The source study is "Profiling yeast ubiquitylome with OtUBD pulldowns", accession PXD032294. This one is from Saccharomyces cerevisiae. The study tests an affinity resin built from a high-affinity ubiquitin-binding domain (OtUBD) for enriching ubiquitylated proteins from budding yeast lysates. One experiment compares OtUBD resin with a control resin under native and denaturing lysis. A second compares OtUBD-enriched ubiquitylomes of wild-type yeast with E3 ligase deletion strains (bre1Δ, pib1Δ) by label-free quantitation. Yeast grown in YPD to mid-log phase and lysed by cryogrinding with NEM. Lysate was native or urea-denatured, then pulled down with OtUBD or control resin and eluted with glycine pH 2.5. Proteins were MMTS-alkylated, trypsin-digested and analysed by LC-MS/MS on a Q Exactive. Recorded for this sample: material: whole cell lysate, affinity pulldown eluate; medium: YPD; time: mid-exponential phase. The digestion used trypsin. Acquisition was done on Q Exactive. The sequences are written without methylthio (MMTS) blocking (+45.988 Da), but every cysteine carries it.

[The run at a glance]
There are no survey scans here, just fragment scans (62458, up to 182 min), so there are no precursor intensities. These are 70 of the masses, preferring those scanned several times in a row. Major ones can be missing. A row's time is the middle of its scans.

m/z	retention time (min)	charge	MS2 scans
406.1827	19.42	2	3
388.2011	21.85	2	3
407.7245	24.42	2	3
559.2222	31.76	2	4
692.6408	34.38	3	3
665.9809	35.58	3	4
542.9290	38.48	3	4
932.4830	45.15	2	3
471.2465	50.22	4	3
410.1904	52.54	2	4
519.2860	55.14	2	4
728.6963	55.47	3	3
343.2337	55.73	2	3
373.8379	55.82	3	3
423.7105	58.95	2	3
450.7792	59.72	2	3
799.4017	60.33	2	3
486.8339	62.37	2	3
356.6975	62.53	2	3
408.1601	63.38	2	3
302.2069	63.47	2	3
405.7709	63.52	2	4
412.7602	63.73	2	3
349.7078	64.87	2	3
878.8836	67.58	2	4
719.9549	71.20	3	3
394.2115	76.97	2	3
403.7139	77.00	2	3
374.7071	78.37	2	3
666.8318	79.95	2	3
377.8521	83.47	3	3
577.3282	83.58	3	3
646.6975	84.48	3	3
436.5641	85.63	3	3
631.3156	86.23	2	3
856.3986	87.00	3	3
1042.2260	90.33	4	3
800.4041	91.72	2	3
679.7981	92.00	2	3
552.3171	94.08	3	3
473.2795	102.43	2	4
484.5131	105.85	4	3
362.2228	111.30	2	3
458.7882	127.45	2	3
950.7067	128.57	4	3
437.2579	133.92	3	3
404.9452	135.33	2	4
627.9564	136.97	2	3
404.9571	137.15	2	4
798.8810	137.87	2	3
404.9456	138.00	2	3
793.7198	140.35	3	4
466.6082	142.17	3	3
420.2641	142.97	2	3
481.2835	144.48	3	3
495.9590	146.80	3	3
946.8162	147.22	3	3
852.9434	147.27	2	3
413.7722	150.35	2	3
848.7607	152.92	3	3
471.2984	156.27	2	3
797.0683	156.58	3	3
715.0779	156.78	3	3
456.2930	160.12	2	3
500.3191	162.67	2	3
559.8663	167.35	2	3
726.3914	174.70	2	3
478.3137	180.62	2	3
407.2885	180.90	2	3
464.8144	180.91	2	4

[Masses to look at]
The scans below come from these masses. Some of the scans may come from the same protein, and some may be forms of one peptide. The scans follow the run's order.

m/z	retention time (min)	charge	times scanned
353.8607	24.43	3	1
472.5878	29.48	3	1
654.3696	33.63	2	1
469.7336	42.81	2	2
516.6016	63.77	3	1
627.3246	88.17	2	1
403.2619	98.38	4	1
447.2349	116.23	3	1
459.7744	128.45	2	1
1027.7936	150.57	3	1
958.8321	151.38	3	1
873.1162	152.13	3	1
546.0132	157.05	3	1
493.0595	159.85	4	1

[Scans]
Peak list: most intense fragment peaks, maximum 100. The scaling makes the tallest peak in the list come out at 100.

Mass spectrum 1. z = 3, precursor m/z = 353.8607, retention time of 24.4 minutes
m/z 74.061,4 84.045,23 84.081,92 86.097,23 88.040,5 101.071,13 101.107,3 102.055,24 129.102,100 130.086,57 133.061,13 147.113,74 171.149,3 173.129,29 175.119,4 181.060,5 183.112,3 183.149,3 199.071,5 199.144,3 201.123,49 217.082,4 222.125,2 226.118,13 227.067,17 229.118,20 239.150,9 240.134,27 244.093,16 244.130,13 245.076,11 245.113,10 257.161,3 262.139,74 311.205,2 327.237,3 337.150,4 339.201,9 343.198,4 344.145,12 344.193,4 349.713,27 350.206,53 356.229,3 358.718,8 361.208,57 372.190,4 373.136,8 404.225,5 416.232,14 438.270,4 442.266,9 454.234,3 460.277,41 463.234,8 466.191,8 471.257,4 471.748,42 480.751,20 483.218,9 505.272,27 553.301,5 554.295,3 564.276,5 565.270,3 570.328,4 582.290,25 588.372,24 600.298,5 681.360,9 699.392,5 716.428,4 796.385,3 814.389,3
Annotated peaks: 147.113 = y1; 74.061 = y1^2; 262.139 = y2; 361.208 = y3; 460.277 = y4; 588.372 = y5; 716.428 = y6; 358.718 = y6^2; 416.232 = y7^2; 480.751 = y8^2; 229.118 = b2; 344.145 = b3; 600.298 = b5; 129.102 = y1-H2O; 130.086 = y1-NH3; 244.130 = y2-H2O; 245.113 = y2-NH3; 343.198 = y3-H2O; 442.266 = y4-H2O; 349.713 = y6-H2O^2; 350.206 = y6-NH3^2; 471.748 = y8-H2O^2; 582.290 = b5-H2O; 681.360 = b6-H2O; 201.123 = a2; 171.149 = int(VV-CO); 199.144 = int(VV); 217.082 = int(ED-CO); 227.067 = int(ED-H2O); 244.093 = int(DQ); 245.076 = int(ED); 257.161 = int(QK); 327.237 = int(KVV); 356.229 = int(QKV); 372.190 = int(DQK); 373.136 = int(EDQ); 471.257 = int(DQKV); 84.045 = immonium E-H2O; 84.081 = immonium K-NH3; 88.040 = immonium D; 101.071 = immonium Q; 101.107 = immonium K; 102.055 = immonium E
Proposed peptide: VEDQKVVDK [99%]
Source protein: Large ribosomal subunit protein eL6A (RPL6A, Q02326) (or a close relative)

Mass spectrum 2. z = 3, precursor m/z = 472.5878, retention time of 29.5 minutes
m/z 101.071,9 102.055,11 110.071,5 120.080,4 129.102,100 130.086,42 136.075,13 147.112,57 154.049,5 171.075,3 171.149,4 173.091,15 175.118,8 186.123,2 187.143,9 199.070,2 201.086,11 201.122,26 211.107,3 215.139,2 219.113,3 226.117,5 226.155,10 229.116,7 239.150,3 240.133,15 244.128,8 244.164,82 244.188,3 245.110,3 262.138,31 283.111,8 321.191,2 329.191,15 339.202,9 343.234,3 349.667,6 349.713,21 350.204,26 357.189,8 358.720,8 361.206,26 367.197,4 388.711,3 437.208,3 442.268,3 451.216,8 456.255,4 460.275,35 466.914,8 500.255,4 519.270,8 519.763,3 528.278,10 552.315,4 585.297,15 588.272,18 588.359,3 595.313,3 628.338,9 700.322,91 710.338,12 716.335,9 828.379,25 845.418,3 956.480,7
Against scan 1, this peptide measures about 356.18 Da heavier. Recurring here: scan 1's y1, y2, y3, y4 and y6^2. Moved by the same mass: that scan's b2 to 585.297 (b5 here), b3 to 700.322 (b6 here), b5 to 956.480 (b8 here).
Annotated peaks: 147.112 = y1; 262.138 = y2; 361.206 = y3; 460.275 = y4; 358.720 = y6^2; 201.086 = b2; 357.189 = b3; 456.255 = b4; 585.297 = b5; 700.322 = b6; 828.379 = b7; 956.480 = b8; 528.278 = b9^2; 129.102 = y1-H2O; 130.086 = y1-NH3; 244.128 = y2-H2O; 245.110 = y2-NH3; 442.268 = y4-H2O; 349.713 = y6-H2O^2; 350.204 = y6-NH3^2; 519.270 = b9-H2O^2; 519.763 = b9-NH3^2; 173.091 = a2; 329.191 = a3; 466.914 = precursor-NH3^3; 201.122 = int(VE-CO); 211.107 = int(VE-H2O); 229.116 = int(VE); 101.071 = immonium Q; 102.055 = immonium E
Proposed peptide: AERVEDQKVVDK [99%]
Source protein: Large ribosomal subunit protein eL6A (RPL6A, Q02326)

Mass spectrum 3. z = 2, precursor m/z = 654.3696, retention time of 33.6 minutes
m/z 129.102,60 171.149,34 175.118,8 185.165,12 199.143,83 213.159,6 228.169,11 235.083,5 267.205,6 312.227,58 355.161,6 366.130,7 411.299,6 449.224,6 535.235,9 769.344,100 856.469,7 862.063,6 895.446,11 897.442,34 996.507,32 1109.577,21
Annotated peaks: 535.235 = y5; 769.344 = y7; 897.442 = y8; 449.224 = y8^2; 996.507 = y9; 1109.577 = y10; 199.143 = b2; 312.227 = b3; 411.299 = b4; 129.102 = y1-H2O; 171.149 = a2; 185.165 = int(VI-CO); 213.159 = int(VI); 228.169 = int(VK)
Proposed peptide: VVIVKPHDEGSK [90%]
Source protein: Large ribosomal subunit protein eL27A (RPL27A, P0C2H6) (or a close relative)

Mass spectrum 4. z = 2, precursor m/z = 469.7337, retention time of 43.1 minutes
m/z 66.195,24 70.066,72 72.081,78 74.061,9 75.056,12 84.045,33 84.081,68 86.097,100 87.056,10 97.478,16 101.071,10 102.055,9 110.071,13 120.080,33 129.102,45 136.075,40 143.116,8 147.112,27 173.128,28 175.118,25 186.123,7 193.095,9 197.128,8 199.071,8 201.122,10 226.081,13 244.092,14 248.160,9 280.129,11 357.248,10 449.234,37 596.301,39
Annotated peaks: 147.112 = y1; 248.160 = y2; 449.234 = y4; 596.301 = y5; 244.092 = b2; 129.102 = y1-H2O; 226.081 = b2-H2O; 102.055 = a1; 72.081 = immonium V; 74.061 = immonium T; 84.045 = immonium E-H2O; 84.081 = immonium K-NH3; 87.056 = immonium N; 120.080 = immonium F
Proposed peptide: ENVFSNTK [99%]
Source protein: Rho-GTPase-activating protein LRG1 (LRG1, P35688)

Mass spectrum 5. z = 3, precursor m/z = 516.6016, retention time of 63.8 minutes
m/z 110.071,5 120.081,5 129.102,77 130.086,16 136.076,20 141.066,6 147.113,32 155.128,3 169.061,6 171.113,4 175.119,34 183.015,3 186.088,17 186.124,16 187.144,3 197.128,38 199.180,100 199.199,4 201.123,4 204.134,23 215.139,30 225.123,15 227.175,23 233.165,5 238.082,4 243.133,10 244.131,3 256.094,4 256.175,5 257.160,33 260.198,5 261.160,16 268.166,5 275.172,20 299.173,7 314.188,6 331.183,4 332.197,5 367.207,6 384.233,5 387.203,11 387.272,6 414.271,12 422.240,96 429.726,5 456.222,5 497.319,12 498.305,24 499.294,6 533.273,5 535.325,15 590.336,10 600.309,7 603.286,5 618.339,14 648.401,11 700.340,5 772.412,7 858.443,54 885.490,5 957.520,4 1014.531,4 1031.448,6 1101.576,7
Annotated peaks: -
Proposed peptide: unassigned

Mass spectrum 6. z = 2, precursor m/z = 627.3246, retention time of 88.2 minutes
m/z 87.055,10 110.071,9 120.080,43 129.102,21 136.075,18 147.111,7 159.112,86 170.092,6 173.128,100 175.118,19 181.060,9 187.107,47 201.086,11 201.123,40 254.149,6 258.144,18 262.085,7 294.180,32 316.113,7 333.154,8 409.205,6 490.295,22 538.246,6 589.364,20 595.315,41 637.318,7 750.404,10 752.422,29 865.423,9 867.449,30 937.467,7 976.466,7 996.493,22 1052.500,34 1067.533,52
Annotated peaks: 175.118 = y1; 490.295 = y4; 589.364 = y5; 752.422 = y6; 867.449 = y7; 996.493 = y8; 1067.533 = y9; 187.107 = b2; 258.144 = b3; 159.112 = a2; 173.128 = int(VT-CO); 201.086 = int(AE); 201.123 = int(VT); 316.113 = int(AED); 136.075 = immonium Y
Proposed peptide: SVAEDYVTTLR [99%]
Source protein: Cell morphogenesis protein PAG1 (TAO3, P40468)

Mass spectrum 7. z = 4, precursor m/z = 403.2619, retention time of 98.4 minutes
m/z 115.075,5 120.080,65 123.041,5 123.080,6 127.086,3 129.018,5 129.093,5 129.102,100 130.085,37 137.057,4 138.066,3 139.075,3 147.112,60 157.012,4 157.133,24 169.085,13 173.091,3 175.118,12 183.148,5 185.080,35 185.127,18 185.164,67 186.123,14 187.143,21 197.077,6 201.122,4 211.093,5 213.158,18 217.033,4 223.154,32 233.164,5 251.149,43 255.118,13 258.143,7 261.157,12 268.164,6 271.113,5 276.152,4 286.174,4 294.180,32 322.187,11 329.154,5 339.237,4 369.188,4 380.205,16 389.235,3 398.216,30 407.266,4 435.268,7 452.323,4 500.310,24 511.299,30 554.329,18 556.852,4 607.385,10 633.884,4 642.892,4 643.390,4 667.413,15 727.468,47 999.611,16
Annotated peaks: 147.112 = y1; 276.152 = y2; 389.235 = y3; 727.468 = y6; 999.611 = y9; 500.310 = y9^2; 556.852 = y10^2; 642.892 = y12^2; 213.158 = b2; 129.102 = y1-H2O; 130.085 = y1-NH3; 258.143 = y2-H2O; 633.884 = y12-H2O^2; 185.164 = a2; 268.164 = int(LAT-H2O); 286.174 = int(LAT); 339.237 = int(KPI); 452.323 = int(PIKI); 643.390 = y12^2+i
Proposed peptide: IVLATLSGKPIKIEK [99%]
Source protein: rRNA processing protein RCL1 (RCL1, Q08096)

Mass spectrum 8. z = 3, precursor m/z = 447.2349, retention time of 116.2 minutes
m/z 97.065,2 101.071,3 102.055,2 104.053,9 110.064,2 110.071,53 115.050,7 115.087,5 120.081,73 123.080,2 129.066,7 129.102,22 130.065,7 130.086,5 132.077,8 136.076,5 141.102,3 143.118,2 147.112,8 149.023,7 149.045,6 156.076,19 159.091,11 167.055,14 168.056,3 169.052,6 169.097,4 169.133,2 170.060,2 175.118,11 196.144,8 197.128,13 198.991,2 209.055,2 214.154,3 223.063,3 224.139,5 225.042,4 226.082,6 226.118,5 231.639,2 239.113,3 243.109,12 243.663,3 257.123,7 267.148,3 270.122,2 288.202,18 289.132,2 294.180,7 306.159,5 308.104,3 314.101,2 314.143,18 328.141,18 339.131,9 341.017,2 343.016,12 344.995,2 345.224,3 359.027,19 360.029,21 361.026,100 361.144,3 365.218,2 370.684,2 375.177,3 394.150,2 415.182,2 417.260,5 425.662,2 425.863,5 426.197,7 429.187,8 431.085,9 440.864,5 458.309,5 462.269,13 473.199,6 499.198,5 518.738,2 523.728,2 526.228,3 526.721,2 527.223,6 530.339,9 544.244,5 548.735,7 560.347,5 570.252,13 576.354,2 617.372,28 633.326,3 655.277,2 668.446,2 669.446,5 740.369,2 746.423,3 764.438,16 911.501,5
Annotated peaks: 175.118 = y1; 288.202 = y2; 530.339 = y3; 617.372 = y4; 764.438 = y5; 911.501 = y6; 243.109 = b2; 429.187 = b3; 746.423 = y5-H2O; 226.082 = b2-NH3; 101.071 = immonium Q; 120.081 = immonium F; 159.091 = immonium W
Proposed peptide: NQWFFSK(gg)LR [90%]
Source protein: Large ribosomal subunit protein eL27A (RPL27A, P0C2H6) (or a close relative)

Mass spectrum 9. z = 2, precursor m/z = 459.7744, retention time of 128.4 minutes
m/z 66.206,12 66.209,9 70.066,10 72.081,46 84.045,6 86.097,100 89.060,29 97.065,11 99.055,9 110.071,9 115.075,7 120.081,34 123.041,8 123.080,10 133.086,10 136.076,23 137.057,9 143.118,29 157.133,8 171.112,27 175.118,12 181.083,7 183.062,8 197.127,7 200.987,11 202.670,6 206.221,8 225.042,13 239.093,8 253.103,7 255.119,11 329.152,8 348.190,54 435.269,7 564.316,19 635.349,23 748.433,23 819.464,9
Annotated peaks: 175.118 = y1; 435.269 = y3; 564.316 = y4; 635.349 = y5; 748.433 = y6; 819.464 = y7; 171.112 = b2; 143.118 = a2; 72.081 = immonium V; 84.045 = immonium E-H2O; 86.097 = immonium L/I; 120.081 = immonium F
Proposed peptide: VALAELFR [99%]
Source protein: Oligo-1,6-glucosidase IMA2 (IMA2, Q08295) (or a close relative)

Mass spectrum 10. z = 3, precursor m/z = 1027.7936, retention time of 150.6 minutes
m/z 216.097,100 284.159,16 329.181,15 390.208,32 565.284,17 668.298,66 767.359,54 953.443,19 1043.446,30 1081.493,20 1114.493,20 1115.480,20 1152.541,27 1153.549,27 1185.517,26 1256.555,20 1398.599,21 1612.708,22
Annotated peaks: 390.208 = y3; 668.298 = y5; 767.359 = y6; 953.443 = y7; 1081.493 = y8; 1152.541 = y9; 1398.599 = y11; 1612.708 = y13; 216.097 = b3; 329.181 = b4; 1153.549 = y9+i
Proposed peptide: SGALSENDNMVTLHDVMDAQWVYDNTR [90%]
Source protein: H/ACA ribonucleoprotein complex subunit CBF5 (CBF5, P33322)

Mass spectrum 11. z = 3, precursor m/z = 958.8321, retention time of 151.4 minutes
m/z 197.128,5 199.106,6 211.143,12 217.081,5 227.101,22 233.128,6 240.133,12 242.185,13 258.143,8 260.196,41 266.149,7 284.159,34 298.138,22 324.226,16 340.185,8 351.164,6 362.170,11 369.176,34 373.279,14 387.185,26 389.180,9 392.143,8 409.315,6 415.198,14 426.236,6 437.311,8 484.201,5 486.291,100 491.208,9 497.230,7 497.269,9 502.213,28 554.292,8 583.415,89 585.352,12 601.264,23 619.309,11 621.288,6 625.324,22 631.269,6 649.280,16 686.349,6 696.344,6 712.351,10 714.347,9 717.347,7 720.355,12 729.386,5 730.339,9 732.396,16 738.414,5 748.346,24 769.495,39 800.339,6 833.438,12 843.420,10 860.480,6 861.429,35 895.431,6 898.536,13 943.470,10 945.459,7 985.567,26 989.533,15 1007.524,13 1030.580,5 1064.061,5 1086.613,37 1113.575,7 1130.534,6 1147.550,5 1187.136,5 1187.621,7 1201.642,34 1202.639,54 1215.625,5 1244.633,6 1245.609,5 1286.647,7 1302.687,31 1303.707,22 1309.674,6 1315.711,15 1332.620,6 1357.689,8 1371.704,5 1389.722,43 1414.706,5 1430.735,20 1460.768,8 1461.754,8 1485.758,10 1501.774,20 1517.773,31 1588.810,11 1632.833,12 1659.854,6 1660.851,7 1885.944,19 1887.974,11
Annotated peaks: 260.196 = y2; 373.279 = y3; 583.415 = y5; 769.495 = y6; 898.536 = y7; 985.567 = y8; 1086.613 = y9; 1201.642 = y10; 1302.687 = y11; 1389.722 = y12; 1460.768 = y13; 1517.773 = y14; 1588.810 = y15; 1659.854 = y16; 1885.944 = y18; 943.470 = y18^2; 1007.524 = y19^2; 1064.061 = y20^2; 1187.136 = y22^2; 1244.633 = y23^2; 258.143 = b2; 387.185 = b3; 502.213 = b4; 649.280 = b5; 748.346 = b6; 861.429 = b7; 989.533 = b8; 1215.625 = b10; 1286.647 = b11; 1357.689 = b12; 1414.706 = b13; 1485.758 = b14; 945.459 = b18^2; 242.185 = y2-H2O; 1371.704 = y12-H2O; 686.349 = y12-H2O^2; 240.133 = b2-H2O; 369.176 = b3-H2O; 484.201 = b4-H2O; 631.269 = b5-H2O; 730.339 = b6-H2O; 843.420 = b7-H2O; 621.288 = a5; 720.355 = a6; 833.438 = a7; 1187.621 = a10; 199.106 = int(PE-CO); 211.143 = int(PL); 217.081 = int(TD); 227.101 = int(PE); 298.138 = int(PEA); 324.226 = int(PLL); 362.170 = int(DFV); 392.143 = int(EDF); 426.236 = int(KPEA); 437.311 = int(PLLL); 491.208 = int(EDFV); 497.230 = int(PEAAGA); 1660.851 = y16+i
Proposed peptide: (ac)-SKEDFVIKPEAAGASTDTSEWPLLLK [90%]; or SK(ac)EDFVIKPEAAGASTDTSEWPLLLK [5%]
Source protein: H/ACA ribonucleoprotein complex subunit CBF5 (CBF5, P33322)

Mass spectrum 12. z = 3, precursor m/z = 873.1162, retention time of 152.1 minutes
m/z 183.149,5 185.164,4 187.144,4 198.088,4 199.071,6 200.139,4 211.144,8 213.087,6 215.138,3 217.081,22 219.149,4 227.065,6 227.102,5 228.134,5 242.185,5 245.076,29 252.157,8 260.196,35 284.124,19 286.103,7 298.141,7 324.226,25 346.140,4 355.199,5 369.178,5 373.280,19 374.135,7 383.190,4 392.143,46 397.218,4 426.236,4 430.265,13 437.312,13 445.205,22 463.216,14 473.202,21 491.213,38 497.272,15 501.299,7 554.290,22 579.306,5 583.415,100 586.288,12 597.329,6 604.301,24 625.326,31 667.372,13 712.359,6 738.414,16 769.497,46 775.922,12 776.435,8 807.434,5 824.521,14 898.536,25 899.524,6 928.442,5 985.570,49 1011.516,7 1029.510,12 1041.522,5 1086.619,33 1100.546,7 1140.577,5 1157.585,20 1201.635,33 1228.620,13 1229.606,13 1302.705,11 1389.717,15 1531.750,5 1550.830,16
Compared with scan 11, this peptide measures about 257.15 Da lighter. Shared peaks include scan 11's y5, y6, y7, y8, y9, y10, y11 and y12. Moved by the same mass: that scan's b5 to 392.143 (b3 here), b11 to 1029.510 (b9 here), b12 to 1100.546 (b10 here), b14 to 1228.620 (b12 here).
Annotated peaks: 260.196 = y2; 373.280 = y3; 187.144 = y3^2; 583.415 = y5; 769.497 = y6; 898.536 = y7; 985.570 = y8; 1086.619 = y9; 1201.635 = y10; 1302.705 = y11; 1389.717 = y12; 245.076 = b2; 392.143 = b3; 491.213 = b4; 604.301 = b5; 1029.510 = b9; 1100.546 = b10; 1157.585 = b11; 1228.620 = b12; 242.185 = y2-H2O; 227.065 = b2-H2O; 374.135 = b3-H2O; 473.202 = b4-H2O; 586.288 = b5-H2O; 1011.516 = b9-H2O; 217.081 = a2; 463.216 = a4; 183.149 = int(PL-CO); 211.144 = int(PL); 227.102 = int(PE); 298.141 = int(PEA); 324.226 = int(PLL); 355.199 = int(KPE); 369.178 = int(PEAA); 426.236 = int(KPEA); 437.312 = int(PLLL)
Proposed peptide: EDFVIKPEAAGASTDTSEWPLLLK [99%]
Source protein: H/ACA ribonucleoprotein complex subunit CBF5 (CBF5, P33322)

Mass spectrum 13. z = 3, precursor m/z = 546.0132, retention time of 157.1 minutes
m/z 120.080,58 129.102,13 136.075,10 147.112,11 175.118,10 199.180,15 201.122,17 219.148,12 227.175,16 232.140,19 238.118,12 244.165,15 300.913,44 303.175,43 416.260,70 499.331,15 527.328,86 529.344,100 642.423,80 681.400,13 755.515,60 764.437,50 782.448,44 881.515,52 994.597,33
Annotated peaks: 175.118 = y1; 232.140 = y2; 303.175 = y3; 416.260 = y4; 529.344 = y5; 642.423 = y6; 755.515 = y7; 527.328 = b5; 681.400 = b7; 782.448 = b8; 881.515 = b9; 994.597 = b10; 764.437 = b8-H2O; 499.331 = a5; 199.180 = int(LI-CO); 201.122 = int(SL); 227.175 = int(LI)
Proposed peptide: RASLVPGTVLILLAGR [99%]
Source protein: Large ribosomal subunit protein eL6A (RPL6A, Q02326) (or a close relative)

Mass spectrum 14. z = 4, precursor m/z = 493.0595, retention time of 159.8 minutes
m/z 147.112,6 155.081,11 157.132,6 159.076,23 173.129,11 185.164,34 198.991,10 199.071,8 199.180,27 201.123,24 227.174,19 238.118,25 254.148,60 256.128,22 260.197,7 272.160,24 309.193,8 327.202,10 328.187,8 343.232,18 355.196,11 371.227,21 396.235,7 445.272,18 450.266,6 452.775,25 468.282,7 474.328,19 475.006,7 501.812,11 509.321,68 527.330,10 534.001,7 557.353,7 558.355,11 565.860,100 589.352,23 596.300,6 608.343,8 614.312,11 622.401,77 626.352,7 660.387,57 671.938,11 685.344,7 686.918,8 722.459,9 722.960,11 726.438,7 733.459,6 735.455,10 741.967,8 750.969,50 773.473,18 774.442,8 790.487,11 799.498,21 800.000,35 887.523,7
Annotated peaks: 147.112 = y1; 396.235 = y7^2; 452.775 = y8^2; 509.321 = y9^2; 565.860 = y10^2; 622.401 = y11^2; 671.938 = y12^2; 722.459 = y13^2; 750.969 = y14^2; 799.498 = y15^2; 159.076 = b2; 272.160 = b3; 371.227 = b4; 468.282 = b5; 626.352 = b7; 774.442 = y7-NH3; 887.523 = y8-NH3; 557.353 = y10-NH3^2; 741.967 = y14-H2O^2; 790.487 = y15-H2O^2; 254.148 = b3-H2O; 450.266 = b5-H2O; 608.343 = b7-H2O; 343.232 = a4; 155.081 = int(PG); 173.129 = int(SL-CO); 199.180 = int(LI-CO); 201.123 = int(SL); 227.174 = int(LI); 238.118 = int(PGT-H2O); 256.128 = int(PGT); 355.196 = int(VPGT); 722.960 = y13^2+i; 800.000 = y15^2+i
Proposed peptide: ASLVPGTVLILLAGRFRGK isolated at M+1 [99%]
Source protein: Large ribosomal subunit protein eL6A (RPL6A, Q02326) (or a close relative)

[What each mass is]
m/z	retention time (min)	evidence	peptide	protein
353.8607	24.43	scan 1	VEDQKVVDK	RPL6A (or a close relative)
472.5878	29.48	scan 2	AERVEDQKVVDK	RPL6A
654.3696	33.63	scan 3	VVIVKPHDEGSK	RPL27A (or a close relative)
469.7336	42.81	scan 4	ENVFSNTK	LRG1
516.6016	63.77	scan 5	unlabelled	-
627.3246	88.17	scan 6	SVAEDYVTTLR	TAO3
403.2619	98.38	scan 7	IVLATLSGKPIKIEK	RCL1
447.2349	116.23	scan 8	NQWFFSK(gg)LR	RPL27A (or a close relative)
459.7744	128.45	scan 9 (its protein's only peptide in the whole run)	VALAELFR	IMA2 (or a close relative) (rests on one peptide)
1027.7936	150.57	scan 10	SGALSENDNMVTLHDVMDAQWVYDNTR	CBF5
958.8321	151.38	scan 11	(ac)-SKEDFVIKPEAAGASTDTSEWPLLLK (site uncertain)	CBF5
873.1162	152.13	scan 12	EDFVIKPEAAGASTDTSEWPLLLK	CBF5
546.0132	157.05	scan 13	RASLVPGTVLILLAGR	RPL6A (or a close relative)
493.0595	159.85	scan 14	ASLVPGTVLILLAGRFRGK isolated at M+1	RPL6A (or a close relative)

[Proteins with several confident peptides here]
- Scans 1, 2, 13 and 14: 4 peptides of Large ribosomal subunit protein eL6A (RPL6A, Q02326). These scans cover residues 31-50 and 132-143 of its 176 residues. 3 of the peptides could also come from a close relative.
- Scans 3 and 8: 2 peptides of Large ribosomal subunit protein eL27A (RPL27A, P0C2H6). These scans cover residues 23-34 and 127-135 of its 136 residues. Each could also come from a close relative.
- Scans 10, 11 and 12: 3 peptides of H/ACA ribonucleoprotein complex subunit CBF5 (CBF5, P33322). These scans cover residues 2-27 and 221-247 of its 483 residues.